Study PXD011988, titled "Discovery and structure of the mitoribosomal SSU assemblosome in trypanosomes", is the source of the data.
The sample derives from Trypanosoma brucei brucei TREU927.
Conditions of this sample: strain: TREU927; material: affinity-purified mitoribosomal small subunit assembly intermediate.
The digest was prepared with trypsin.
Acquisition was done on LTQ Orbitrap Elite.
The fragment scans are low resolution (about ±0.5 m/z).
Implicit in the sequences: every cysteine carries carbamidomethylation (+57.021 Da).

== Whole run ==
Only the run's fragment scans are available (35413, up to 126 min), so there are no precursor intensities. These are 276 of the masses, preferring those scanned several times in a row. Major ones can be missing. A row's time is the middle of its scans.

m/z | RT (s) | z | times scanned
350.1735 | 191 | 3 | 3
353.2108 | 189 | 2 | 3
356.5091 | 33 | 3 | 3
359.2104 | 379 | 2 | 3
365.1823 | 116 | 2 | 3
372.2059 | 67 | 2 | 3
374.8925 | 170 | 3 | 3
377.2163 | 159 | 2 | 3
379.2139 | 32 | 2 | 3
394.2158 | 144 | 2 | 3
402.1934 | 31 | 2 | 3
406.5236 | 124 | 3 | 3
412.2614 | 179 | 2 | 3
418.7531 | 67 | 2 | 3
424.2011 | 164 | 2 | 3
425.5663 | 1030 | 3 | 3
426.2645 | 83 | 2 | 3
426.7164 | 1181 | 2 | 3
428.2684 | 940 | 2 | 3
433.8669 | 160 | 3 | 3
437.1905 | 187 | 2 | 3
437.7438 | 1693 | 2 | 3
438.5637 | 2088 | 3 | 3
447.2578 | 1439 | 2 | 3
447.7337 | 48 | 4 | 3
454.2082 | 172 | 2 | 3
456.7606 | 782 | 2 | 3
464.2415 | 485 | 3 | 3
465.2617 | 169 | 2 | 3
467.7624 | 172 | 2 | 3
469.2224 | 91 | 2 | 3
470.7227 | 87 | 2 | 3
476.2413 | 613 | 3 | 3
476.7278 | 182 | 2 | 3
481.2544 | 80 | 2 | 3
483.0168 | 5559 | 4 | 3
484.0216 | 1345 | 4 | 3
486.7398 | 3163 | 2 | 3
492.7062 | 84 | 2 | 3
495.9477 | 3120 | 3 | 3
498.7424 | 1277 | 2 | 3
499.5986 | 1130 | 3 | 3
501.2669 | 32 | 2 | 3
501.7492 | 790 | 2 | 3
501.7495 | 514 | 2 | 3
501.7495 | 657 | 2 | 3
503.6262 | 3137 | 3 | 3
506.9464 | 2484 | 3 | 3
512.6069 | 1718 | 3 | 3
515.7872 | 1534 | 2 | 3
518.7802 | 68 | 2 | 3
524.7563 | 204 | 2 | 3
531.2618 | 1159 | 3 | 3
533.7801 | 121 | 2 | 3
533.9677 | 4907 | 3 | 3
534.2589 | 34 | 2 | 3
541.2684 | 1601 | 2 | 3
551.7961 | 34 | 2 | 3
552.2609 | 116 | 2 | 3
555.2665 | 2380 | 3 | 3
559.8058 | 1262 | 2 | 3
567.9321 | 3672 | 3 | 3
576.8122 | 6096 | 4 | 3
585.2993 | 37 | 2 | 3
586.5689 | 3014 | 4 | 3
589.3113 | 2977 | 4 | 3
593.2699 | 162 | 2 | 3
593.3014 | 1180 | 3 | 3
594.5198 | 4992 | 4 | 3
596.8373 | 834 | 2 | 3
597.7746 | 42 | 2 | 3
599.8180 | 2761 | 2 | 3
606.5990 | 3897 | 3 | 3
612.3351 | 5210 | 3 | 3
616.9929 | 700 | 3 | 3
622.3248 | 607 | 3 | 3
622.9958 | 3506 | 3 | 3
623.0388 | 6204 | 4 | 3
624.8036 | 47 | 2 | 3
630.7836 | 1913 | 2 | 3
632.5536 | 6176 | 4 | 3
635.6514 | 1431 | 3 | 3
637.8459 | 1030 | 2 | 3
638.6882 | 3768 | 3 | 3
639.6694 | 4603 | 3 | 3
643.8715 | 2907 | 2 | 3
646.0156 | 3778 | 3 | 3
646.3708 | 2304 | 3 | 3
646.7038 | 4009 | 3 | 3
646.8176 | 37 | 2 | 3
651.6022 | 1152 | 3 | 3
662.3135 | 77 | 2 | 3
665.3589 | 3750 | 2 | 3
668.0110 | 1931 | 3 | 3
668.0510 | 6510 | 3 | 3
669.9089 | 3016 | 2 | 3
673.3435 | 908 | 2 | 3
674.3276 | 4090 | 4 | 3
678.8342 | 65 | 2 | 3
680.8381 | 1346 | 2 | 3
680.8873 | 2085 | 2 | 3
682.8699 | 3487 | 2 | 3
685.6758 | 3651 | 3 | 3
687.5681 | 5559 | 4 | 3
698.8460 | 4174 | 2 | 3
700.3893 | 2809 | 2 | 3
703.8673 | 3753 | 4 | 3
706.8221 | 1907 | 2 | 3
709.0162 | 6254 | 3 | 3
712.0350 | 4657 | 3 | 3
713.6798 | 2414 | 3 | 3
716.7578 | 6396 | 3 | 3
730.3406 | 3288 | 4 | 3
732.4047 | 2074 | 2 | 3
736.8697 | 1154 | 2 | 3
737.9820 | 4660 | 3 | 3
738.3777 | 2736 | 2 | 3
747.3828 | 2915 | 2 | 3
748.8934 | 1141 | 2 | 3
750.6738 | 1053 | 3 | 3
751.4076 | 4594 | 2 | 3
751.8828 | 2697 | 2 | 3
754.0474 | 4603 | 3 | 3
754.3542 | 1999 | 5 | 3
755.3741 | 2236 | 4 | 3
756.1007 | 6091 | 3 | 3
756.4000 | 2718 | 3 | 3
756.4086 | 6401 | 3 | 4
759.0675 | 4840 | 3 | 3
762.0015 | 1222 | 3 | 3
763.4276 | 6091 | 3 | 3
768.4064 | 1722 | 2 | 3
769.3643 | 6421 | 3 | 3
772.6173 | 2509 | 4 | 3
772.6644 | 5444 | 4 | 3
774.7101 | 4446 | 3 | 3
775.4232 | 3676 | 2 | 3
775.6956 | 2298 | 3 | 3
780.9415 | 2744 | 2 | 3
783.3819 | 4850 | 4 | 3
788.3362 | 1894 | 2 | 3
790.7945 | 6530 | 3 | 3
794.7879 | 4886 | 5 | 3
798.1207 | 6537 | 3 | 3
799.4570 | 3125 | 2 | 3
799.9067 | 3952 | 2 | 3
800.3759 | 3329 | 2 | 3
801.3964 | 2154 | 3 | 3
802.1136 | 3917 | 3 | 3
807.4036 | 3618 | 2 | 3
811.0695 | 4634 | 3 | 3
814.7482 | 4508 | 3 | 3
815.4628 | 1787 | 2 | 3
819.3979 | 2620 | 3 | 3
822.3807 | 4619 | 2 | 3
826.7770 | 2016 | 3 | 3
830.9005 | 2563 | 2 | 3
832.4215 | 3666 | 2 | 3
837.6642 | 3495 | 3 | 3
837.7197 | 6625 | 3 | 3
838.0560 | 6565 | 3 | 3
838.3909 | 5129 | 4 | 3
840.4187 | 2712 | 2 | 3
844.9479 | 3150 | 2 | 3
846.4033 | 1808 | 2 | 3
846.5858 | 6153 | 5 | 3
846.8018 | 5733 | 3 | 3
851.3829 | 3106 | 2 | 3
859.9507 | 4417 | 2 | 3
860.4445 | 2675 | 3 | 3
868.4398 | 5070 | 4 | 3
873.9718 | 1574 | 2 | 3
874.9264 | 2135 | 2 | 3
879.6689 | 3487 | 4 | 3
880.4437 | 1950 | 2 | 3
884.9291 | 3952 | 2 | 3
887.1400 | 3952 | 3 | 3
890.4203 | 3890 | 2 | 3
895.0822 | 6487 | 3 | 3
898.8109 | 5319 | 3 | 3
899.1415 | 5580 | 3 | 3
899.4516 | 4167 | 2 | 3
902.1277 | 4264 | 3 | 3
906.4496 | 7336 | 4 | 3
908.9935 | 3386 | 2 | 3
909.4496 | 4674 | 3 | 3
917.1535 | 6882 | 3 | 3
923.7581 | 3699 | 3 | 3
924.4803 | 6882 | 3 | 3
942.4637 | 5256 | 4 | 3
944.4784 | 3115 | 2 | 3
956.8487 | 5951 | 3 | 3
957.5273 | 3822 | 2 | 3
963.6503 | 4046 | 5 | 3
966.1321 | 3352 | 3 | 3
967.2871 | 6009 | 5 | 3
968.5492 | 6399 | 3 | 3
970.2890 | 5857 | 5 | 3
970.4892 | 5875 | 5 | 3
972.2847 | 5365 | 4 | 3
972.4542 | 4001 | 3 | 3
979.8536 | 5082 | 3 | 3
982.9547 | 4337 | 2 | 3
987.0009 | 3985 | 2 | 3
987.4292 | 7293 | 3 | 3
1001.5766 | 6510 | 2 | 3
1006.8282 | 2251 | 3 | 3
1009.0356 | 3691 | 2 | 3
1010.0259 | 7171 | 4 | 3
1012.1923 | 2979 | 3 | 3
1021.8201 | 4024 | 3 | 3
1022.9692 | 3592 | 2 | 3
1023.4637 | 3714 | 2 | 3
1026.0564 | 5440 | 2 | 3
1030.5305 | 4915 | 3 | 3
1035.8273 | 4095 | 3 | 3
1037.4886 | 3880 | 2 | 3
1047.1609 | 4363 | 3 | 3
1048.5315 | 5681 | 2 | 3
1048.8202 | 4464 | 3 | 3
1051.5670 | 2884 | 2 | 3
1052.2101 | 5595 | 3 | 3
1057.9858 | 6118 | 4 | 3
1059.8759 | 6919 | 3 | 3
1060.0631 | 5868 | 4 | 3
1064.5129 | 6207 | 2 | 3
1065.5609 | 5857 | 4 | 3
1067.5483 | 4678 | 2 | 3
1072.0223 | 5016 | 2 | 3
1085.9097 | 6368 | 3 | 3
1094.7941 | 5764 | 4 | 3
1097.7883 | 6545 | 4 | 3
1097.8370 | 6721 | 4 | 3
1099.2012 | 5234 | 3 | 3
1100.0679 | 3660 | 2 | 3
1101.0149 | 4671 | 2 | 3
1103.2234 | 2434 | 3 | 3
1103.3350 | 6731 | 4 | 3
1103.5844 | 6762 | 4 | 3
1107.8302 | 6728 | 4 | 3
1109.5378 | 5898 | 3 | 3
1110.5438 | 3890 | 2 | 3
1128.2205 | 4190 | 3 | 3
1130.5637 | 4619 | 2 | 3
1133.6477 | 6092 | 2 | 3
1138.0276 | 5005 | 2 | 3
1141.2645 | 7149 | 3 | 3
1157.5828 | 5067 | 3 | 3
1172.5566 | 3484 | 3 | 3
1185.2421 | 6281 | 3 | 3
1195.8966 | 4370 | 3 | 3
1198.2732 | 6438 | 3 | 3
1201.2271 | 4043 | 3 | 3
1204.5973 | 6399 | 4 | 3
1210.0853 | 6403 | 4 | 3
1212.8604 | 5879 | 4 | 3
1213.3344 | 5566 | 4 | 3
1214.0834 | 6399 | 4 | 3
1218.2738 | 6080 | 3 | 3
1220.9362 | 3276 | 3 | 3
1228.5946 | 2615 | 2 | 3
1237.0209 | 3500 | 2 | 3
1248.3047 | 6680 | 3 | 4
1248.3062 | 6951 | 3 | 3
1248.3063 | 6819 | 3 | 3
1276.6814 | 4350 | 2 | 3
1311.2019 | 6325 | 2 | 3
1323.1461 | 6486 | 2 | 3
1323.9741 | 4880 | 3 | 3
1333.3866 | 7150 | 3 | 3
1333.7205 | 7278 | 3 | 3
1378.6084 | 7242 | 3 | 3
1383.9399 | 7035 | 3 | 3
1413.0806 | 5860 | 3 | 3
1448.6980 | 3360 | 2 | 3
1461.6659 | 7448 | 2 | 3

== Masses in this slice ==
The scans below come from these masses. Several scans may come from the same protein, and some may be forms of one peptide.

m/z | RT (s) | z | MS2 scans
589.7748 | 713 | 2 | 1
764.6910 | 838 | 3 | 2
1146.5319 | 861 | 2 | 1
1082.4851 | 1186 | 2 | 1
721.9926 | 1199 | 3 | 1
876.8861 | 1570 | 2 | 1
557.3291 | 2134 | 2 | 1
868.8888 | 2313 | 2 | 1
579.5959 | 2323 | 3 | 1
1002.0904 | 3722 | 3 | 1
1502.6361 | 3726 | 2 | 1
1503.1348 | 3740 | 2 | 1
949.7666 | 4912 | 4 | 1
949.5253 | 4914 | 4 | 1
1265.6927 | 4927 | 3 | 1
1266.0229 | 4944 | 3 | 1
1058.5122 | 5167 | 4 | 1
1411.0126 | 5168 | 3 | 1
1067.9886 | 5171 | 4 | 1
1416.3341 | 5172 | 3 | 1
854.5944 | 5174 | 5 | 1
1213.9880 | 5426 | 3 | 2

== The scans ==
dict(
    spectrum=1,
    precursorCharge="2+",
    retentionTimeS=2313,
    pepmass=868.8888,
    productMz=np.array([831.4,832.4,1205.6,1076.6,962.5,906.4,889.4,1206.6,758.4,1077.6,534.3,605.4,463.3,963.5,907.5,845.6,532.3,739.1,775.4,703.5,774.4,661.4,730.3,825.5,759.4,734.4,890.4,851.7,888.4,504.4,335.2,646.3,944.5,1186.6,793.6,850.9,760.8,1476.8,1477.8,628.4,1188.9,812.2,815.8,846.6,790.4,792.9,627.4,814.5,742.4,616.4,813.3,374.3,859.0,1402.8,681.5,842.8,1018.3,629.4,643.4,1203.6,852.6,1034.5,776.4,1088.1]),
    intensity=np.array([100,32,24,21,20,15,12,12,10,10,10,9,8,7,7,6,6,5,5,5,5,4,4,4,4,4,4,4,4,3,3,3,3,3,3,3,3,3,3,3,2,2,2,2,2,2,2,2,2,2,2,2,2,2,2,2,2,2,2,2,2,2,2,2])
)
Top hit: LFDGVENMPEAAQCR
Confidence: confident, 99%
Lower-ranked matches: nothing close
From: Kinteoplast poly(A) polymerase complex 1 subunit (Tb11.01.7510, Q381K1)
Fragment annotation: {"831.4": "y7", "832.4": "y7 M+1", "1205.6": "y10", "1076.6": "y9", "962.5": "y8", "906.4": "b8", "889.4": "b8-NH3", "1206.6": "y10 M+1", "758.4": "b7-NH3", "1077.6": "y9 M+1", "534.3": "y4", "605.4": "y5", "463.3": "y3", "963.5": "y8 M+1", "907.5": "b8 M+1", "532.3": "b5", "775.4": "b7", "661.4": "b6", "759.4": "b7-NH3 M+1", "734.4": "y6", "890.4": "b8-NH3 M+1", "888.4": "b8-H2O", "504.4": "a5", "335.2": "y2", "944.5": "y8-H2O", "1186.6": "b11-NH3", "1476.8": "y13", "1477.8": "y13 M+1", "814.5": "y7-NH3", "1402.8": "b13", "643.4": "b6-H2O", "1203.6": "b11", "776.4": "b7 M+1"}

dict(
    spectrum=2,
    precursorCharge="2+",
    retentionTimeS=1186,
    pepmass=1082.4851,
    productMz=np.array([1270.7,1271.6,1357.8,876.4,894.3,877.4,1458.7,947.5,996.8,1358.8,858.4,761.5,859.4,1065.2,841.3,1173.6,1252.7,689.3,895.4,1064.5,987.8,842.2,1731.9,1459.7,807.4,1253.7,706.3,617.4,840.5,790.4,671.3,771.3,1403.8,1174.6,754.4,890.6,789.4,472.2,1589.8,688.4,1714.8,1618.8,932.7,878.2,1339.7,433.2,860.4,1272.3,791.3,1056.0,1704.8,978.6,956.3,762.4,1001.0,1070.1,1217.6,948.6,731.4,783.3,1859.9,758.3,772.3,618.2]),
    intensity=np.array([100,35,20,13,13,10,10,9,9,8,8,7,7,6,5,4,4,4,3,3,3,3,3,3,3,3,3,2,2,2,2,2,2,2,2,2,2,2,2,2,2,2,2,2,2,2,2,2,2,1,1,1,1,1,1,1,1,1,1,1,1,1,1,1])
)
Top hit: TAQCNMTSPPEGEGSAIQSAK
Confidence: confident, 99%
Lower-ranked matches: nothing close
From: Kinteoplast poly(A) polymerase complex 1 subunit (Tb11.01.7510, Q381K1)
Fragment annotation: {"1270.7": "y13", "1271.6": "y13 M+1", "1357.8": "y14", "876.4": "b8-H2O", "894.3": "b8", "1458.7": "y15", "947.5": "y10", "996.8": "y19++", "1358.8": "y14 M+1", "761.5": "y8", "1173.6": "y12", "1252.7": "y13-H2O", "689.3": "b6-NH3", "895.4": "b8 M+1", "1731.9": "b17", "1459.7": "y15 M+1", "807.4": "b7", "706.3": "b6", "617.4": "y6", "790.4": "b7-NH3", "1403.8": "b13", "1174.6": "y12 M+1", "791.3": "b7-NH3 M+1", "762.4": "y8 M+1", "948.6": "y10 M+1", "618.2": "y6 M+1"}

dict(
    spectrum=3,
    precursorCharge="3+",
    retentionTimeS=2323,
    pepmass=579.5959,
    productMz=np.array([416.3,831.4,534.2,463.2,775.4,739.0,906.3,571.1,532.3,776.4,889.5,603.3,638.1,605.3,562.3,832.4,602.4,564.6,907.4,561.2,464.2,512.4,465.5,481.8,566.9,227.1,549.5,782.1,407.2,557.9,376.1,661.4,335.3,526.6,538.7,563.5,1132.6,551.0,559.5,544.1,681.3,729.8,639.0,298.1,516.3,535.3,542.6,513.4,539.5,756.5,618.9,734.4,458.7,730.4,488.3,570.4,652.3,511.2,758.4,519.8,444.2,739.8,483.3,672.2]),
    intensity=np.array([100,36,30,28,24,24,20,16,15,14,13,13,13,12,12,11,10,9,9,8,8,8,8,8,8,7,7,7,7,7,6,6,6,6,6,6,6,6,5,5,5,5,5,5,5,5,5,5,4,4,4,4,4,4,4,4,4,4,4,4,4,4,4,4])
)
The same neutral mass as scan 1, at another charge and at about the same time. The peaks in common include that scan's b7, b8, y2, y3, y4, y5, y6 and y7.
Top hit: LFDGVENMPEAAQCR
Confidence: confident, 99%
Lower-ranked matches: nothing close
From: Kinteoplast poly(A) polymerase complex 1 subunit (Tb11.01.7510, Q381K1)
Fragment annotation: {"416.3": "y7++", "831.4": "y7", "534.2": "y4", "463.2": "y3", "775.4": "b7", "739.0": "y13++", "906.3": "b8", "532.3": "b5", "776.4": "b7 M+1", "603.3": "y10++", "638.1": "b12++", "605.3": "y5", "832.4": "y7 M+1", "602.4": "b11++", "907.4": "b8 M+1", "464.2": "y3 M+1", "481.8": "y8++", "566.9": "b10++", "782.1": "b14++", "376.1": "b3", "661.4": "b6", "335.3": "y2", "538.7": "y9++", "1132.6": "b10", "681.3": "y12++", "516.3": "y4-H2O", "535.3": "y4 M+1", "734.4": "y6"}

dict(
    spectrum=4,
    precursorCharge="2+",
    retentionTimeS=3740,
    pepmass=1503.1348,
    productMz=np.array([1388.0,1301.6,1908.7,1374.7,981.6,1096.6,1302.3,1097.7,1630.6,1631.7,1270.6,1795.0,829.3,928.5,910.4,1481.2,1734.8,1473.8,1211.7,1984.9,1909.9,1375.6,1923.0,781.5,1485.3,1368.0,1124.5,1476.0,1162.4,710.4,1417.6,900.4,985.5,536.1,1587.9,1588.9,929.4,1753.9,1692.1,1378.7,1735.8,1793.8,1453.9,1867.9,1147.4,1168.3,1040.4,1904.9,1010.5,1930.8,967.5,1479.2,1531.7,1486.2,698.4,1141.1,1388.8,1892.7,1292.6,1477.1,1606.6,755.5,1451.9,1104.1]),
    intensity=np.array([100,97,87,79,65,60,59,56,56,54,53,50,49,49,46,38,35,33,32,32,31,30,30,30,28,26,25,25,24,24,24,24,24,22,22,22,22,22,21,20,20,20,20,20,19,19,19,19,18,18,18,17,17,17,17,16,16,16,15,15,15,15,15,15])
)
Top hit: TEGDHCEVGPGMFNVYDDAEASSLFEK selected as M+1
Confidence: confident, 99%
Lower-ranked matches: nothing close
From: Kinteoplast poly(A) polymerase complex 1 subunit (Tb11.01.7510, Q381K1)
Fragment annotation: {"1388.0": "y25++", "1301.6": "y23++", "1908.7": "b17", "1374.7": "y12", "981.6": "y9", "1096.6": "y10", "1630.6": "b15", "1631.7": "b15 M+1", "1270.6": "b12", "829.3": "b7", "928.5": "b8", "910.4": "b8-H2O or y8", "1734.8": "y15", "1473.8": "y13", "1211.7": "y11", "1909.9": "b17 M+1", "1375.6": "y12 M+1", "1923.0": "y17", "781.5": "y7", "710.4": "y6", "1417.6": "b13", "900.4": "a8", "985.5": "b9", "1587.9": "y14", "1588.9": "y14 M+1", "929.4": "b8 M+1", "1378.7": "y25-H2O++", "1735.8": "y15 M+1", "1793.8": "b16", "1904.9": "y17-H2O", "1010.5": "y18++", "967.5": "b9-H2O", "1531.7": "b14"}

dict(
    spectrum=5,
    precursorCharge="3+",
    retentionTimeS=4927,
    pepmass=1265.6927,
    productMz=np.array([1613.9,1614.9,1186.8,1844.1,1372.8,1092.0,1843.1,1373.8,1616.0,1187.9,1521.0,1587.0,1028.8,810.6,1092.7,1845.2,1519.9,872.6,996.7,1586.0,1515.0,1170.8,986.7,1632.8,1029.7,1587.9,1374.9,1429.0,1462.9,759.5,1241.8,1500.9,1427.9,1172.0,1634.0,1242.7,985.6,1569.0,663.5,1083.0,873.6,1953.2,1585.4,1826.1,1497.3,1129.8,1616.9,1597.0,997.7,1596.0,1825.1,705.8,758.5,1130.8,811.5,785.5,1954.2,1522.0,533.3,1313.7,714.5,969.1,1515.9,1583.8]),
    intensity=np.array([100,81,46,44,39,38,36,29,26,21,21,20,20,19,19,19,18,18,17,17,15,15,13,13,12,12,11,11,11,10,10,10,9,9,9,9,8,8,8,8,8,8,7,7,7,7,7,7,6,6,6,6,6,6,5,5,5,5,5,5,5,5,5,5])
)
Top hit: RTFQPELLGQAWSVPNKPLLFWGTGVSAVQQALR
Confidence: confident, 99%
Lower-ranked matches: nothing close
From: Kinteoplast poly(A) polymerase complex 1 subunit (Tb11.01.7510, Q381K1)
Fragment annotation: {"1613.9": "b14", "1614.9": "b14 M+1", "1186.8": "y12", "1844.1": "y17 M+1", "1372.8": "y13", "1092.0": "y20++", "1843.1": "y17", "1373.8": "y13 M+1", "1187.9": "y12 M+1", "1521.0": "y14 M+1", "1028.8": "y10", "1519.9": "y14", "872.6": "y8 or b7", "1586.0": "a14", "1515.0": "b13", "1170.8": "b10", "1632.8": "y15", "1029.7": "y10 M+1", "759.5": "b6", "1241.8": "b11", "1427.9": "b12", "1634.0": "y15 M+1", "1242.7": "b11 M+1", "985.6": "b8", "1129.8": "y11", "1597.0": "b14-NH3", "1596.0": "b14-H2O", "1130.8": "y11 M+1", "785.5": "y7", "533.3": "b4", "1515.9": "b13 M+1"}

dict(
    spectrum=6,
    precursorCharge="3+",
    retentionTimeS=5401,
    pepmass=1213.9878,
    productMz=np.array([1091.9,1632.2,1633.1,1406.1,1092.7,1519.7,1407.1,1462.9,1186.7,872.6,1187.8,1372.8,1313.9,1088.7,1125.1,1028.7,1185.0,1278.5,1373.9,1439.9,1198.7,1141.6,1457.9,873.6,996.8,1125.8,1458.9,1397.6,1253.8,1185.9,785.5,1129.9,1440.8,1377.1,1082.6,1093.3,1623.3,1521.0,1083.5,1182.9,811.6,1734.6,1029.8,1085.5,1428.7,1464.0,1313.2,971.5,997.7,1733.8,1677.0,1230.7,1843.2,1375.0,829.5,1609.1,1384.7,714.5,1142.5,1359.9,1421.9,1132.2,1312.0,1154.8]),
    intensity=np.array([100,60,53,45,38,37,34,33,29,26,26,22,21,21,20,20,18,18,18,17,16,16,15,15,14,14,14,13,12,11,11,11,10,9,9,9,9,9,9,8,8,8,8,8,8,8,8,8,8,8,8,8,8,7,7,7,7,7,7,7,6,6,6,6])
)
Compared with scan 5, the neutral mass is about 155.11 Da lighter. Recurring here: scan 5's y7, y10, y11, y12, y13, y17 and y20++.
Top hit: TFQPELLGQAWSVPN(+0.98)KPLLFWGTGVSAVQQALR
Confidence: probable, 90%
Lower-ranked matches: nothing close
From: Kinteoplast poly(A) polymerase complex 1 subunit (Tb11.01.7510, Q381K1)
Fragment annotation: {"1091.9": "y20++", "1406.1": "y26++", "1519.7": "y28++", "1462.9": "y27++", "1186.7": "y12", "872.6": "y8", "1187.8": "y12 M+1", "1372.8": "y13", "1313.9": "y24++", "1088.7": "y30+++", "1028.7": "y10", "1278.5": "y23++", "1373.9": "y13 M+1", "1439.9": "b13-H2O", "1141.6": "y21++", "1457.9": "b13", "1458.9": "b13 M+1", "1397.6": "y26-H2O++", "1253.8": "b11-H2O", "785.5": "y7", "1129.9": "y11", "811.6": "b7-H2O", "1029.8": "y10 M+1", "1085.5": "b10", "1428.7": "b26++", "971.5": "y9", "1733.8": "b32++", "1677.0": "b31++", "1843.2": "y17", "829.5": "b7", "1384.7": "b25++", "714.5": "y6"}

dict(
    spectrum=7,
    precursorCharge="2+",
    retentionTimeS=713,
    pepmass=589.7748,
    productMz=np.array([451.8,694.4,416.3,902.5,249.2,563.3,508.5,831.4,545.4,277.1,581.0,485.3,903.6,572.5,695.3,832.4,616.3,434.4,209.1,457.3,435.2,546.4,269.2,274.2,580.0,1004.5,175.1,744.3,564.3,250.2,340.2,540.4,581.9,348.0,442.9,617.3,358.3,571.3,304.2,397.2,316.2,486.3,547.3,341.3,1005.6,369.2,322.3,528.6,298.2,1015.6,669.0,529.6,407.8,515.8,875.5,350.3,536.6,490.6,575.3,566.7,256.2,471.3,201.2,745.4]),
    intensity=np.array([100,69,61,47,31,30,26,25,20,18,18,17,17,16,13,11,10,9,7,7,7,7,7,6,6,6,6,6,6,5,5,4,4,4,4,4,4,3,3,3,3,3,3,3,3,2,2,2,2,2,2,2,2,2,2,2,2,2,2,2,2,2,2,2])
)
Top hit: YLAHMQMER
Confidence: confident, 99%
Lower-ranked matches: nothing close
From: Kinteoplast poly(A) polymerase complex 1 subunit (Tb11.01.7510, Q381K1)
Fragment annotation: {"451.8": "y7++", "694.4": "y5", "416.3": "y6++", "902.5": "y7", "249.2": "a2", "563.3": "y4", "508.5": "y8++", "831.4": "y6", "545.4": "y4-H2O", "277.1": "b2", "581.0": "precursor-H2O++", "485.3": "b4", "903.6": "y7 M+1", "695.3": "y5 M+1", "832.4": "y6 M+1", "616.3": "b5", "457.3": "a4", "435.2": "y3", "546.4": "y4-H2O M+1", "1004.5": "b8", "175.1": "y1", "744.3": "b6", "564.3": "y4 M+1", "617.3": "b5 M+1", "304.2": "y2", "486.3": "b4 M+1", "1005.6": "b8 M+1", "1015.6": "y8", "745.4": "b6 M+1"}

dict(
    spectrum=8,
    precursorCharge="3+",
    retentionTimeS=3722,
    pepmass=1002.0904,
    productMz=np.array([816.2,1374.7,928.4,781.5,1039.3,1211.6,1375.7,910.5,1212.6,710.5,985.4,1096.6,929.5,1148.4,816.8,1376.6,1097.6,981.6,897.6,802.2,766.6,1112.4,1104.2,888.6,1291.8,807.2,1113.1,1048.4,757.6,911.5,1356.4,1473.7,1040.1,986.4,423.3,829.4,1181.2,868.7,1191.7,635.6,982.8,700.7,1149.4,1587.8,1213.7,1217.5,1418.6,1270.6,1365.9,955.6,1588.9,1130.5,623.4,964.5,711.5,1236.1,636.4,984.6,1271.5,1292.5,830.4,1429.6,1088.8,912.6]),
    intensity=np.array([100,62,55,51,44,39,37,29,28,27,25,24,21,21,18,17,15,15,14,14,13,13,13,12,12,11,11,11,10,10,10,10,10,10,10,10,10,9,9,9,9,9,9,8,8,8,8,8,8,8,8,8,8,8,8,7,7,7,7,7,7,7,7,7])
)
Top hit: TEGDHCEVGPGMFNVYDDAEASSLFEK
Confidence: confident, 99%
Lower-ranked matches: nothing close
From: Kinteoplast poly(A) polymerase complex 1 subunit (Tb11.01.7510, Q381K1)
Fragment annotation: {"816.2": "b15++", "1374.7": "y12", "928.4": "b8", "781.5": "y7", "1039.3": "y19++", "1211.6": "y11", "1375.7": "y12 M+1", "910.5": "y8", "1212.6": "y11 M+1", "710.5": "y6", "985.4": "b9", "1096.6": "y10", "929.5": "b8 M+1", "1148.4": "b21++", "1097.6": "y10 M+1", "981.6": "y9", "897.6": "b16++", "766.6": "b14++", "1112.4": "b20++", "888.6": "b16-H2O++", "1291.8": "b24++", "1048.4": "b19++", "911.5": "y8 M+1", "1356.4": "b25-H2O++", "1473.7": "y13", "986.4": "b9 M+1", "423.3": "y3", "829.4": "b7", "1191.7": "b22++", "982.8": "y9 M+1", "1587.8": "y14", "1270.6": "b12", "1588.9": "y14 M+1", "623.4": "y5", "964.5": "y9-NH3", "711.5": "y6 M+1", "1271.5": "b12 M+1", "1429.6": "b26++", "1088.8": "y20++"}

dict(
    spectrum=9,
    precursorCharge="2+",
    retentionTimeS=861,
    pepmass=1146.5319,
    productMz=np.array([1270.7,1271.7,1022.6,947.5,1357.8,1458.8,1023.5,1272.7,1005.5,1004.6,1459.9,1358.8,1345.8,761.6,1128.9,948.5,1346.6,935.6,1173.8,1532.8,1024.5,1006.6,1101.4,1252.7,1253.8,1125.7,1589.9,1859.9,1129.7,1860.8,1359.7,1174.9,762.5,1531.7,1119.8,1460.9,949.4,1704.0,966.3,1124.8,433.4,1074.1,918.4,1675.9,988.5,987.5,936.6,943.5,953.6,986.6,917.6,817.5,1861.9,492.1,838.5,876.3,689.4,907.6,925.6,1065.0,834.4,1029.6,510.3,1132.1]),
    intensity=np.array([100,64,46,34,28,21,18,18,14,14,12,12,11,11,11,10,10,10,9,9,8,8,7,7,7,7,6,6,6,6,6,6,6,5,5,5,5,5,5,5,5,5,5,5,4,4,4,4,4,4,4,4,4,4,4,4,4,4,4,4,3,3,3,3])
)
Compared with scan 2, the neutral mass is about 128.09 Da heavier. Recurring here: that scan's y8, y10, y12, y13, y14 and y15. Shifted by that mass: that scan's b6 to 834.4 (b7 here), b7 to 935.6 (b8 here), b8 to 1022.6 (b9 here), b13 to 1531.7 (b14 here), b17 to 1859.9 (b18 here).
Top hit: KTAQCNMTSPPEGEGSAIQSAK
Confidence: probable, 90%
Lower-ranked matches: nothing close
From: Kinteoplast poly(A) polymerase complex 1 subunit (Tb11.01.7510, Q381K1)
Fragment annotation: {"1270.7": "y13", "1271.7": "y13 M+1", "1022.6": "b9", "947.5": "y10", "1357.8": "y14", "1458.8": "y15", "1023.5": "b9 M+1", "1005.5": "b9-NH3", "1004.6": "b9-H2O", "1459.9": "y15 M+1", "1358.8": "y14 M+1", "1345.8": "b12", "761.6": "y8", "948.5": "y10 M+1", "1346.6": "b12 M+1", "935.6": "b8", "1173.8": "y12", "1006.6": "b9-NH3 M+1", "1252.7": "y13-H2O", "1589.9": "y16", "1859.9": "b18", "1860.8": "b18 M+1", "1174.9": "y12 M+1", "762.5": "y8 M+1", "1531.7": "b14", "1704.0": "y17", "433.4": "y4", "918.4": "b8-NH3", "1675.9": "b16", "936.6": "b8 M+1", "917.6": "b8-H2O", "817.5": "b7-NH3", "838.5": "b16++", "907.6": "a8", "834.4": "b7"}

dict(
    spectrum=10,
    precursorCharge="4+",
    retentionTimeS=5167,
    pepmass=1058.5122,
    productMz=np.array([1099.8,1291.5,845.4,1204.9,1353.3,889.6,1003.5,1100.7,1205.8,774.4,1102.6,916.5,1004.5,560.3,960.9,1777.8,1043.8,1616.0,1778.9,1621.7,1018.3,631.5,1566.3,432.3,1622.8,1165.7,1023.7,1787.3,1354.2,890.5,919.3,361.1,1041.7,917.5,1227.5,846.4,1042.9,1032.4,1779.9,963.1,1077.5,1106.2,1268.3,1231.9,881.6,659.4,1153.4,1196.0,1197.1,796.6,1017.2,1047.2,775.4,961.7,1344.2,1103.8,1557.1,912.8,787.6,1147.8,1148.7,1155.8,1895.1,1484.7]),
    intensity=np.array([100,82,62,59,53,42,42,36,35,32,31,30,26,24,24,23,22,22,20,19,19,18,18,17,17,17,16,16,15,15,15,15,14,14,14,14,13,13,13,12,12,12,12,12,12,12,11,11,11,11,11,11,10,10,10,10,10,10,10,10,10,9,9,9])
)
Top hit: TEMEWLQNMEEAERPPLLPIPENMSYVSAADVQAWR
Confidence: probable, 90%
Lower-ranked matches: nothing close
From: Kinteoplast poly(A) polymerase complex 1 subunit (Tb11.01.7510, Q381K1)
Fragment annotation: {"1099.8": "b18++", "845.4": "y7", "1204.9": "b20++", "889.6": "b14++", "1003.5": "y9", "774.4": "y6", "1102.6": "y10", "916.5": "y8", "1004.5": "y9 M+1", "560.3": "y4", "1777.8": "b14", "1778.9": "b14 M+1", "1621.7": "b13", "432.3": "y3", "1622.8": "b13 M+1", "1023.7": "y27+++", "1787.3": "b31++", "361.1": "y2", "917.5": "y8 M+1", "1227.5": "y22++", "846.4": "y7 M+1", "1032.4": "b8", "659.4": "y5", "775.4": "y6 M+1", "1103.8": "y10 M+1"}

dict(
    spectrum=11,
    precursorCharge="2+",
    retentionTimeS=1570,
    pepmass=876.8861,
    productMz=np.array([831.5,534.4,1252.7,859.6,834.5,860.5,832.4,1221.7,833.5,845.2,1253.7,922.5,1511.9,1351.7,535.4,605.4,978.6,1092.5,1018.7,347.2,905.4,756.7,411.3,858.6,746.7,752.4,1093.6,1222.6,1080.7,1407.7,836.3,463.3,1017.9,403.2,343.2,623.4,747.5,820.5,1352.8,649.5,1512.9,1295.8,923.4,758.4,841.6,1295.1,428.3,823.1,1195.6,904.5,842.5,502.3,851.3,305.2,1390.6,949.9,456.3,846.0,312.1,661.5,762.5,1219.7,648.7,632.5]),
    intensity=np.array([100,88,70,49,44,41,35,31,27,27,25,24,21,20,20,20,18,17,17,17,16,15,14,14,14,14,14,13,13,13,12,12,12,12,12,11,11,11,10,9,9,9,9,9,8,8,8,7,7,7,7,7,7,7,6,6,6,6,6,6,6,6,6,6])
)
Relative to scan 3, this peptide measures about 15.99 Da heavier. The peaks in common include that scan's b6, y3, y4, y5 and y7. Moved by the same mass: scan 3's b8 to 922.5.
Top hit: LFDGVENM(+15.99)PEAAQCR
Confidence: confident, 99%
Lower-ranked matches: nothing close
From: Kinteoplast poly(A) polymerase complex 1 subunit (Tb11.01.7510, Q381K1)
Fragment annotation: {"831.5": "y7", "534.4": "y4", "832.4": "y7 M+1", "1221.7": "y10", "922.5": "b8", "535.4": "y4 M+1", "605.4": "y5", "978.6": "y8", "1092.5": "y9", "905.4": "b8-NH3", "1093.6": "y9 M+1", "1222.6": "y10 M+1", "463.3": "y3", "820.5": "y14++", "923.4": "b8 M+1", "758.4": "b7-NH3", "904.5": "b8-H2O", "661.5": "b6", "1219.7": "b11"}

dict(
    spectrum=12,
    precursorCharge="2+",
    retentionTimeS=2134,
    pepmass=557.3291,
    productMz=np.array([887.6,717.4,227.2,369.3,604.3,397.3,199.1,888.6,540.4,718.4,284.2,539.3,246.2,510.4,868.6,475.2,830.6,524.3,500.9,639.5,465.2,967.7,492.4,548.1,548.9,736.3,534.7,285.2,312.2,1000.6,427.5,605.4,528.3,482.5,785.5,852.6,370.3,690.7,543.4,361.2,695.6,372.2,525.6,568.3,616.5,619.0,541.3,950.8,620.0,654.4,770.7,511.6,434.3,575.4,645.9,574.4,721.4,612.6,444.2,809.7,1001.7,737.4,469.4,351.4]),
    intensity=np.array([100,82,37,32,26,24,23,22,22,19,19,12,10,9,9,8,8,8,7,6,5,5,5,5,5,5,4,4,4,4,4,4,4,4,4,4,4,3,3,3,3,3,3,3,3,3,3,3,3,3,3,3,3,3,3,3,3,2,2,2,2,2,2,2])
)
Top hit: ILGIIENDVK
Confidence: confident, 99%
Lower-ranked matches: nothing close
From: Kinteoplast poly(A) polymerase complex 1 subunit (Tb11.01.7510, Q381K1)
Fragment annotation: {"887.6": "y8", "717.4": "y6", "227.2": "b2", "369.3": "a4", "604.3": "y5", "397.3": "b4", "199.1": "a2", "888.6": "y8 M+1", "718.4": "y6 M+1", "284.2": "b3", "246.2": "y2", "510.4": "b5", "868.6": "b8", "475.2": "y4", "830.6": "y7", "639.5": "b6", "967.7": "b9", "492.4": "b5-H2O", "1000.6": "y9", "605.4": "y5 M+1", "361.2": "y3", "1001.7": "y9 M+1"}

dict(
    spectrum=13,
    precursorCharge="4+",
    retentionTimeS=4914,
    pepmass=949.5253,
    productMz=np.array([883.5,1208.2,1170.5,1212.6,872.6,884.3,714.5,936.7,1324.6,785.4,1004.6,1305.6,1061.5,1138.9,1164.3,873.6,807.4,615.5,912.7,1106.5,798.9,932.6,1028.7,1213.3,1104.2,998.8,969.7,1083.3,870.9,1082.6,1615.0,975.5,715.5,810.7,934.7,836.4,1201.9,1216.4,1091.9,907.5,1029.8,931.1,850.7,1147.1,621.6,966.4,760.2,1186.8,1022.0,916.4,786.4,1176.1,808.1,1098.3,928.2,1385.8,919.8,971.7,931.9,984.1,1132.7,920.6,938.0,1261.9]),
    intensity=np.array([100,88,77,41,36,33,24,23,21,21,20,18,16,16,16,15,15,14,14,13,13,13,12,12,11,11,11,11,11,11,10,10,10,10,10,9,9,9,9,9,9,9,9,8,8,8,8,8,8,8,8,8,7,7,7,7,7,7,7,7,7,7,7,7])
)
Same neutral mass as scan 5, in a different charge state and at about the same time. The peaks in common include that scan's y7, y10, y12 and y20++.
Top hit: RTFQPELLGQAWSVPNKPLLFWGTGVSAVQQALR
Confidence: probable, 90%
Lower-ranked matches: nothing close
From: Kinteoplast poly(A) polymerase complex 1 subunit (Tb11.01.7510, Q381K1)
Fragment annotation: {"1212.6": "b21++", "872.6": "y8 or b7", "714.5": "y6 or b12++", "785.4": "y7", "1004.6": "b27+++", "1305.6": "b22++", "1138.9": "b20++", "807.4": "b14++", "615.5": "y5", "1028.7": "y10", "870.9": "b22+++", "1615.0": "y15-H2O", "975.5": "y27+++ or b26+++", "1091.9": "y20++", "1029.8": "y10 M+1", "621.6": "b11++", "1186.8": "y12", "786.4": "y7 M+1", "971.7": "y9"}

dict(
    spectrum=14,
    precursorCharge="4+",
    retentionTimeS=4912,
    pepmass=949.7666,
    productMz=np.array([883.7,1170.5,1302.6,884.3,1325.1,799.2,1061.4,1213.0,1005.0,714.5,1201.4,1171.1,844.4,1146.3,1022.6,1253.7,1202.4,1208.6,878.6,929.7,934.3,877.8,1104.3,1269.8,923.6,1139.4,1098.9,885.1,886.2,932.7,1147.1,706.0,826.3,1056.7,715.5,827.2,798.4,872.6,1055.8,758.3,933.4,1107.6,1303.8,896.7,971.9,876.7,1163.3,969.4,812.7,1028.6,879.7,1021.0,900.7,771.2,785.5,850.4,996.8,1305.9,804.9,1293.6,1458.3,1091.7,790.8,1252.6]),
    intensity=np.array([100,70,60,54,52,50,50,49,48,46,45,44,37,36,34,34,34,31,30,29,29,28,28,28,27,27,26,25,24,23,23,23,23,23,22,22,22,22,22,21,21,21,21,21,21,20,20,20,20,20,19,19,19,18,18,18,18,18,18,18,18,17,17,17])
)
Top hit: RTFQPELLGQAWSVPNKPLLFWGTGVSAVQQALR selected as M+1
Confidence: unlikely, 30%
Lower-ranked matches: RTFQPELLGQAWSVPN(+0.98)KPLLFWGTGVSAVQQALR - unlikely, 15%; RTFQ(+0.98)PELLGQAWSVPNKPLLFWGTGVSAVQQALR - unlikely, 10%; RTFQPELLGQ(+0.98)AWSVPNKPLLFWGTGVSAVQQALR - unlikely, 10%
From: Kinteoplast poly(A) polymerase complex 1 subunit (Tb11.01.7510, Q381K1), if the peptide is right
Fragment annotation (top candidate): {"714.5": "y6", "715.5": "y6 M+1", "872.6": "y8 or b7", "1028.6": "y10", "785.5": "y7", "1091.7": "y20++"}

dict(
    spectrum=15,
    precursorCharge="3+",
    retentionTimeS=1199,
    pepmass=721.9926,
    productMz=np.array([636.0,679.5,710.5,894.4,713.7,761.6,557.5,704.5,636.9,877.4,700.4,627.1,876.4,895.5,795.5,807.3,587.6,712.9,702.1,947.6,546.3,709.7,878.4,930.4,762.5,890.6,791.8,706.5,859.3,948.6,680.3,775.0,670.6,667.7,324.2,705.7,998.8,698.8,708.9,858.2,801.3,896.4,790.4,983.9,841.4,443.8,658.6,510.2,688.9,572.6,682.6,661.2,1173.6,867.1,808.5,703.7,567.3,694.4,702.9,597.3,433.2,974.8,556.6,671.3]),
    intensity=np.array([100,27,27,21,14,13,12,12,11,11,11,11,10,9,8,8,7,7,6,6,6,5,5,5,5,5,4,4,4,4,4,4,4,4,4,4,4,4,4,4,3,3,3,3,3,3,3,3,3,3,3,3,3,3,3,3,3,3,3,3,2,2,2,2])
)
The same neutral mass as scan 2, at another charge and at about the same time. The peaks in common include scan 2's b7, b8, y8, y10 and y12.
Top hit: TAQCNMTSPPEGEGSAIQSAK
Confidence: confident, 99%
Lower-ranked matches: nothing close
From: Kinteoplast poly(A) polymerase complex 1 subunit (Tb11.01.7510, Q381K1)
Fragment annotation: {"636.0": "y13++", "679.5": "y14++", "894.4": "b8", "761.6": "y8", "704.5": "y7", "877.4": "b8-NH3", "627.1": "y13-H2O++", "876.4": "b8-H2O", "895.5": "b8 M+1", "795.5": "y16++", "807.3": "b7", "947.6": "y10", "546.3": "y5", "878.4": "b8-NH3 M+1", "762.5": "y8 M+1", "890.6": "y9", "948.6": "y10 M+1", "705.7": "y7 M+1", "1173.6": "y12", "808.5": "b7 M+1"}

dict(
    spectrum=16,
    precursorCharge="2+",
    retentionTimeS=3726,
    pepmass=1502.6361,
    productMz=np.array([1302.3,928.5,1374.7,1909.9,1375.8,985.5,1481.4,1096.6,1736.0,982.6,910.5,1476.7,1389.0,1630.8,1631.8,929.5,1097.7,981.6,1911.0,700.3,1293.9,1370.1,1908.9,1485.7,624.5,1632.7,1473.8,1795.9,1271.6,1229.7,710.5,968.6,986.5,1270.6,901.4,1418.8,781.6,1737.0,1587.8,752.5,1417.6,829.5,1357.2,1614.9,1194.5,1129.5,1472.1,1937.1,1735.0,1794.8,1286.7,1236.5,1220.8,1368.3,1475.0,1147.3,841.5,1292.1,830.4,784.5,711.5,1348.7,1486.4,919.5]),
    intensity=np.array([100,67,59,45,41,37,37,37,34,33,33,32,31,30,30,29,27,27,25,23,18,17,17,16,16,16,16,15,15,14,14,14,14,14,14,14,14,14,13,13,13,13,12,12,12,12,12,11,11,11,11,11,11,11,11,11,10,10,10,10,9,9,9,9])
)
Same neutral mass as scan 8, in a different charge state and at about the same time. Shared peaks include scan 8's y6, y7, y8, y9, y10, y12, y13 and y14.
Top hit: TEGDHCEVGPGMFNVYDDAEASSLFEK
Confidence: confident, 99%
Lower-ranked matches: nothing close
From: Kinteoplast poly(A) polymerase complex 1 subunit (Tb11.01.7510, Q381K1)
Fragment annotation: {"928.5": "b8", "1374.7": "y12", "1375.8": "y12 M+1", "985.5": "b9", "1096.6": "y10", "910.5": "y8", "1630.8": "b15", "1631.8": "b15 M+1", "929.5": "b8 M+1", "1097.7": "y10 M+1", "981.6": "y9", "700.3": "b6", "1908.9": "b17", "1473.8": "y13", "710.5": "y6", "986.5": "b9 M+1", "1270.6": "b12", "1418.8": "b13 M+1", "781.6": "y7", "1587.8": "y14", "1417.6": "b13", "829.5": "b7", "1194.5": "y11-NH3", "1735.0": "y15"}

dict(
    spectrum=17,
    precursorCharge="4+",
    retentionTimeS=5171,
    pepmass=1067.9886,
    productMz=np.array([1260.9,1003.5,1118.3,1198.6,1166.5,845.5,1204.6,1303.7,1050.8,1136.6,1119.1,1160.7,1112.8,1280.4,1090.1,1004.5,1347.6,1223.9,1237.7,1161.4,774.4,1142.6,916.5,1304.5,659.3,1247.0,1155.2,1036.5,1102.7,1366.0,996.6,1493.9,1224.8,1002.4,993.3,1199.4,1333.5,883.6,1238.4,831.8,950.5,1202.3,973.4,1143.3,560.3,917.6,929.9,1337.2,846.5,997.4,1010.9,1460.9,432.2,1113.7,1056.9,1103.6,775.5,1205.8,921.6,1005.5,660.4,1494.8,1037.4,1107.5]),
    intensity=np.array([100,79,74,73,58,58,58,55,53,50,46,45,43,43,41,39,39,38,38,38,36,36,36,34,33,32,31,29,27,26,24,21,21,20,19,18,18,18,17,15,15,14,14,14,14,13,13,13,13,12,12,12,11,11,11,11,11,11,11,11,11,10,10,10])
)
Top hit: none found

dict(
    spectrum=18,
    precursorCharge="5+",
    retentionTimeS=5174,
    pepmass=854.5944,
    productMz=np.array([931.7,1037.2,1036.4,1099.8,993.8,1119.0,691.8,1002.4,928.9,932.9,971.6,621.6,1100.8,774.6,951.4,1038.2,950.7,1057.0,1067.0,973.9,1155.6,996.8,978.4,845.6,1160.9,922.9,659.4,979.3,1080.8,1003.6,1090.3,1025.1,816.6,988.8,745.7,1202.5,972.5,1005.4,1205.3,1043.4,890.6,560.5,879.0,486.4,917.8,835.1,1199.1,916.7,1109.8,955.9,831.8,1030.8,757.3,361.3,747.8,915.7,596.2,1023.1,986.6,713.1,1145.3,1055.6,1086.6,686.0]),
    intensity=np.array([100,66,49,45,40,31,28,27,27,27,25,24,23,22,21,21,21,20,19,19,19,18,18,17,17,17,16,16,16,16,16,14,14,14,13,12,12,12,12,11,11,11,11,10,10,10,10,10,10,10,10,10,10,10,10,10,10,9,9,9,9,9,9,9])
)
Top hit: TEMEWLQNMEEAERPPLLPIPENMSYVSAADVQAWR with a calcium ion in place of two protons (+37.947 Da); the site is not settled
Confidence: possible, 40%
Lower-ranked matches: nothing close
From: Kinteoplast poly(A) polymerase complex 1 subunit (Tb11.01.7510, Q381K1), if the peptide is right
Fragment annotation: {"931.7": "y16++", "1036.4": "y18++ or y27+++", "1099.8": "b18++", "774.6": "y6", "659.4": "y5", "361.3": "y2", "986.6": "b16++ or y9-NH3"}

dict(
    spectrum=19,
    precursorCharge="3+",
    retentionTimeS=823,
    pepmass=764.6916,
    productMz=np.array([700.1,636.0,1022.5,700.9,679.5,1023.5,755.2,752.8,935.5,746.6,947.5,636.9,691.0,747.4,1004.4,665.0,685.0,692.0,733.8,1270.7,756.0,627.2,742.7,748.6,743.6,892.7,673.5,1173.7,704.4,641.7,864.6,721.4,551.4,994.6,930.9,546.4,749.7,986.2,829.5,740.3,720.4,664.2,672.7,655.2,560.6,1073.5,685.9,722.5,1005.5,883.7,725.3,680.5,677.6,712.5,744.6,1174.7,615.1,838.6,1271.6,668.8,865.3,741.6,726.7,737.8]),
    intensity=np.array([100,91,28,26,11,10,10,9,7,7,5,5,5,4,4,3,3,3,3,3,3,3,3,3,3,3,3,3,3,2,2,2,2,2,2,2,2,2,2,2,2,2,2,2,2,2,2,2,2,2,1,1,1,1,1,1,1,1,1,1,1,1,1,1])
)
Same neutral mass as scan 9, at another charge. Shared peaks include scan 9's b8, b9, y10, y12 and y13.
Top hit: KTAQCNMTSPPEGEGSAIQSAK
Confidence: probable, 90%
Lower-ranked matches: nothing close
From: Kinteoplast poly(A) polymerase complex 1 subunit (Tb11.01.7510, Q381K1)
Fragment annotation: {"636.0": "y13++", "1022.5": "b9", "679.5": "y14++", "1023.5": "b9 M+1", "935.5": "b8", "947.5": "y10", "1004.4": "b9-H2O", "1270.7": "y13", "673.5": "b12++", "1173.7": "y12", "704.4": "y7", "546.4": "y5", "1005.5": "b9-H2O M+1", "1174.7": "y12 M+1", "1271.6": "y13 M+1"}

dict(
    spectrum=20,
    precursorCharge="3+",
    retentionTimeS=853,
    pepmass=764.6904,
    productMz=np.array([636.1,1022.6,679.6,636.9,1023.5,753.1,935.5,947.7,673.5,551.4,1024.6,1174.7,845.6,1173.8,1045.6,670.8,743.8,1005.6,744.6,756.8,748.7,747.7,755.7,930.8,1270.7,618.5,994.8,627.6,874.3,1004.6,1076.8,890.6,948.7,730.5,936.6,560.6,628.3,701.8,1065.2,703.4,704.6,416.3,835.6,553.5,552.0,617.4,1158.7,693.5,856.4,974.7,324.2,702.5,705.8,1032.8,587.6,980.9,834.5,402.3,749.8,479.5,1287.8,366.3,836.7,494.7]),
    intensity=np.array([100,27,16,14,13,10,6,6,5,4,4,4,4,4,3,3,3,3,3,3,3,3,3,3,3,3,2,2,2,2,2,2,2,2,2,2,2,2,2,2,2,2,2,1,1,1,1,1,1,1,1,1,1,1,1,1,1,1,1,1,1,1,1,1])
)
Same neutral mass as scan 9, in a different charge state and at about the same time. Shared peaks include that scan's b8, b9, y10, y12 and y13.
Top hit: KTAQCNMTSPPEGEGSAIQSAK
Confidence: confident, 99%
Lower-ranked matches: nothing close
From: Kinteoplast poly(A) polymerase complex 1 subunit (Tb11.01.7510, Q381K1)
Fragment annotation: {"636.1": "y13++", "1022.6": "b9", "679.6": "y14++", "1023.5": "b9 M+1", "935.5": "b8", "947.7": "y10", "673.5": "b12++", "1173.8": "y12", "1005.6": "b9-NH3", "930.8": "b18++", "1270.7": "y13", "994.8": "b19++", "948.7": "y10 M+1", "936.6": "b8 M+1"}

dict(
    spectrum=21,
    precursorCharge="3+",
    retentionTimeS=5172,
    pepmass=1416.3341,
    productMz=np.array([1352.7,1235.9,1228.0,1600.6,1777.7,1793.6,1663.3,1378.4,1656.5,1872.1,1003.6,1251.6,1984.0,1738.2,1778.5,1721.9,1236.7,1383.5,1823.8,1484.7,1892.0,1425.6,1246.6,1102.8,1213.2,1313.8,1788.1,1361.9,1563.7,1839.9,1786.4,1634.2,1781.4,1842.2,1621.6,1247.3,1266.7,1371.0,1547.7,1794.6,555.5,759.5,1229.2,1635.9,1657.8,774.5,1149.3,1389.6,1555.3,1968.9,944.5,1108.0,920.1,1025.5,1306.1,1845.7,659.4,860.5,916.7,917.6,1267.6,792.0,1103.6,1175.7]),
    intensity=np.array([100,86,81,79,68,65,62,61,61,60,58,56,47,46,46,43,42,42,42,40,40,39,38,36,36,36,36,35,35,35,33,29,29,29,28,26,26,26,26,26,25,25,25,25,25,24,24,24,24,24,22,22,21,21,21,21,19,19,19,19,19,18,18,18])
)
Against scan 10, this peptide measures about 15.96 Da heavier. The peaks in common include scan 10's b13, b14, y5, y6, y8, y9 and y10. Moved by the same mass, divided by the ion's charge: scan 10's y22++ to 1235.9.
Top hit: TEMEWLQNMEEAERPPLLPIPENM(+15.99)SYVSAADVQAWR
Confidence: likely, 80%
Lower-ranked matches: TEM(+15.99)EWLQNMEEAERPPLLPIPENMSYVSAADVQAWR - unlikely, 10%
From: Kinteoplast poly(A) polymerase complex 1 subunit (Tb11.01.7510, Q381K1)
Fragment annotation (top candidate): {"1352.7": "y12", "1235.9": "y22++", "1777.7": "b14", "1378.4": "y24++", "1003.6": "y9", "1778.5": "b14 M+1", "1102.8": "y10", "1313.8": "y23++", "1839.9": "y16", "1621.6": "b13", "774.5": "y6", "1025.5": "y18++", "659.4": "y5", "916.7": "y8"}

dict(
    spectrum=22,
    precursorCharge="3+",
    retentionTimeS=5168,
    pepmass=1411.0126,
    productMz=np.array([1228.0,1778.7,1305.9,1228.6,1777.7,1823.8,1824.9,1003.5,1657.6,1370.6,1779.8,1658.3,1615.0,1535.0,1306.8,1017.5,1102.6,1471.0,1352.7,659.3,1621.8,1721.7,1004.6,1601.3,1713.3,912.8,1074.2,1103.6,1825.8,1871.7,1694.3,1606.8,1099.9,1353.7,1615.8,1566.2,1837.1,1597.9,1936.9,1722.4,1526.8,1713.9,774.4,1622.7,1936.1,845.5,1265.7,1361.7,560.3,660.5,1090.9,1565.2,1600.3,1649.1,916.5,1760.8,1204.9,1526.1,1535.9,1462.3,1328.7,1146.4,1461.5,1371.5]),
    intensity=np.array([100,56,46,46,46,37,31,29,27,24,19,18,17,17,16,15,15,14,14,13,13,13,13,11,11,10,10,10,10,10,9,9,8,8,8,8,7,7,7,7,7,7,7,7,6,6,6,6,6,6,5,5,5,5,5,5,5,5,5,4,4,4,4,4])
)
The same neutral mass as scan 10, in a different charge state and at about the same time. Recurring here: that scan's y4, y5, y6, y7, y8, y9, y10 and y22++.
Top hit: TEMEWLQNMEEAERPPLLPIPENMSYVSAADVQAWR
Confidence: probable, 90%
Lower-ranked matches: nothing close
From: Kinteoplast poly(A) polymerase complex 1 subunit (Tb11.01.7510, Q381K1)
Fragment annotation: {"1228.0": "y22++", "1305.9": "y23++", "1777.7": "b14", "1823.8": "y16", "1824.9": "y16 M+1", "1003.5": "y9", "1657.6": "y29++", "1370.6": "y24++", "1658.3": "b28++", "1615.0": "b27++", "1535.0": "y27++", "1017.5": "y18++", "1102.6": "y10", "1352.7": "y12", "659.3": "y5", "1621.8": "b13", "1721.7": "y30++", "1004.6": "y9 M+1", "1074.2": "y19++", "1103.6": "y10 M+1", "1694.3": "b29++", "1353.7": "y12 M+1", "774.4": "y6", "1622.7": "b13 M+1", "845.5": "y7", "1265.7": "y11", "560.3": "y4", "660.5": "y5 M+1", "1565.2": "b26++", "1600.3": "y28++", "916.5": "y8", "1760.8": "b14-NH3", "1146.4": "b9-NH3"}

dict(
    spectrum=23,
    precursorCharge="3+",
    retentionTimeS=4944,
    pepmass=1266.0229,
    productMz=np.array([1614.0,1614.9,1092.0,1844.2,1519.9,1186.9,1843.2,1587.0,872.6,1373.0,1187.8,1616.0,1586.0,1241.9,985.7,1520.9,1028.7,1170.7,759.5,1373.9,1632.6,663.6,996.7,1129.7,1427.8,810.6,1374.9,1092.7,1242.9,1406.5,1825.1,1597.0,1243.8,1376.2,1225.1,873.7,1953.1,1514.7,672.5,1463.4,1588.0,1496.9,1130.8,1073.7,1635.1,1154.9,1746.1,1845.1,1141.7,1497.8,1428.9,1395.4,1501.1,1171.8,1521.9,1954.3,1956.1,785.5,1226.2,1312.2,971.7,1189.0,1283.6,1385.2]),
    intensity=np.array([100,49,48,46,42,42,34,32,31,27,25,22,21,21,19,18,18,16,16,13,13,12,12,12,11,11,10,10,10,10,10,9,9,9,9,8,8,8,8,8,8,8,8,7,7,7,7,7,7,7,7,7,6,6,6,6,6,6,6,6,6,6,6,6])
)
Top hit: RTFQPELLGQAWSVPNKPLLFWGTGVSAVQQALR selected as M+1
Confidence: possible, 55%
Lower-ranked matches: RTFQPELLGQAWSVPN(+0.98)KPLLFWGTGVSAVQQALR - unlikely, 20%
From: Kinteoplast poly(A) polymerase complex 1 subunit (Tb11.01.7510, Q381K1), if the peptide is right
Fragment annotation (top candidate): {"1614.0": "b14", "1614.9": "b14 M+1", "1092.0": "y20++", "1844.2": "y17 M+1", "1519.9": "y14", "1186.9": "y12", "1843.2": "y17", "872.6": "y8 or b7", "1373.0": "y13", "1187.8": "y12 M+1", "1586.0": "a14", "1241.9": "b11", "985.7": "b8", "1520.9": "y14 M+1", "1028.7": "y10", "1170.7": "b10", "759.5": "b6", "1373.9": "y13 M+1", "1129.7": "y11", "1427.8": "b12", "1242.9": "b11 M+1", "1825.1": "b16 or y17-H2O", "1597.0": "b14-NH3", "1953.1": "b17", "1130.8": "y11 M+1", "1746.1": "y16", "1428.9": "b12 M+1", "1171.8": "b10 M+1", "785.5": "y7", "971.7": "y9"}

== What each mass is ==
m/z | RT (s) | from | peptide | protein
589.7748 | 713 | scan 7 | YLAHMQMER | Kinteoplast poly(A) polymerase complex 1 subunit (Q381K1)
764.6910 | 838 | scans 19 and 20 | KTAQCNMTSPPEGEGSAIQSAK | Kinteoplast poly(A) polymerase complex 1 subunit (Q381K1)
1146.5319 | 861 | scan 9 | KTAQCNMTSPPEGEGSAIQSAK | Kinteoplast poly(A) polymerase complex 1 subunit (Q381K1)
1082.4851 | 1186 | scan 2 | TAQCNMTSPPEGEGSAIQSAK | Kinteoplast poly(A) polymerase complex 1 subunit (Q381K1)
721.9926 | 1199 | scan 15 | TAQCNMTSPPEGEGSAIQSAK | Kinteoplast poly(A) polymerase complex 1 subunit (Q381K1)
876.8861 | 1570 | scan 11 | LFDGVENM(+15.99)PEAAQCR | Kinteoplast poly(A) polymerase complex 1 subunit (Q381K1)
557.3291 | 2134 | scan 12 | ILGIIENDVK | Kinteoplast poly(A) polymerase complex 1 subunit (Q381K1)
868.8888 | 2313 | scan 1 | LFDGVENMPEAAQCR | Kinteoplast poly(A) polymerase complex 1 subunit (Q381K1)
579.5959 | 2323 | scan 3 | LFDGVENMPEAAQCR | Kinteoplast poly(A) polymerase complex 1 subunit (Q381K1)
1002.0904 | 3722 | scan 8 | TEGDHCEVGPGMFNVYDDAEASSLFEK | Kinteoplast poly(A) polymerase complex 1 subunit (Q381K1)
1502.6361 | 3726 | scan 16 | TEGDHCEVGPGMFNVYDDAEASSLFEK | Kinteoplast poly(A) polymerase complex 1 subunit (Q381K1)
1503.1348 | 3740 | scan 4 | TEGDHCEVGPGMFNVYDDAEASSLFEK selected as M+1 | Kinteoplast poly(A) polymerase complex 1 subunit (Q381K1)
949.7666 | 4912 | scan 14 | RTFQPELLGQAWSVPNKPLLFWGTGVSAVQQALR selected as M+1 (only a guess) | Kinteoplast poly(A) polymerase complex 1 subunit (Q381K1), if the peptide is right
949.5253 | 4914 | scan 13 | RTFQPELLGQAWSVPNKPLLFWGTGVSAVQQALR | Kinteoplast poly(A) polymerase complex 1 subunit (Q381K1)
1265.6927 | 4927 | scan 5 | RTFQPELLGQAWSVPNKPLLFWGTGVSAVQQALR | Kinteoplast poly(A) polymerase complex 1 subunit (Q381K1)
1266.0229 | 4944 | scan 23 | RTFQPELLGQAWSVPNKPLLFWGTGVSAVQQALR selected as M+1 (uncertain) | Kinteoplast poly(A) polymerase complex 1 subunit (Q381K1), if the peptide is right
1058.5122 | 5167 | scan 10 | TEMEWLQNMEEAERPPLLPIPENMSYVSAADVQAWR | Kinteoplast poly(A) polymerase complex 1 subunit (Q381K1)
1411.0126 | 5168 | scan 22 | TEMEWLQNMEEAERPPLLPIPENMSYVSAADVQAWR | Kinteoplast poly(A) polymerase complex 1 subunit (Q381K1)
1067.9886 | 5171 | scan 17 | unknown | -
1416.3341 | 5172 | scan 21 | TEMEWLQNMEEAERPPLLPIPENM(+15.99)SYVSAADVQAWR (site uncertain) | Kinteoplast poly(A) polymerase complex 1 subunit (Q381K1)
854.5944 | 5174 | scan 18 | TEMEWLQNMEEAERPPLLPIPENMSYVSAADVQAWR with a calcium ion in place of two protons (+37.947 Da) (unlocalised) (only a guess) | Kinteoplast poly(A) polymerase complex 1 subunit (Q381K1), if the peptide is right
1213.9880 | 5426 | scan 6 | TFQPELLGQAWSVPN(+0.98)KPLLFWGTGVSAVQQALR | Kinteoplast poly(A) polymerase complex 1 subunit (Q381K1)

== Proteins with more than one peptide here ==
- Scans 1, 2, 3, 4, 5, 6, 7, 8, 9, 10, 11, 12, 13, 15, 16, 19, 20, 21 and 22: 9 peptides of Kinteoplast poly(A) polymerase complex 1 subunit (Tb11.01.7510, Q381K1). These scans cover residues 469-477, 488-502, 512-560, 618-663 and 682-715 of its 754 residues. Scans 14, 18 and 23 may belong here too.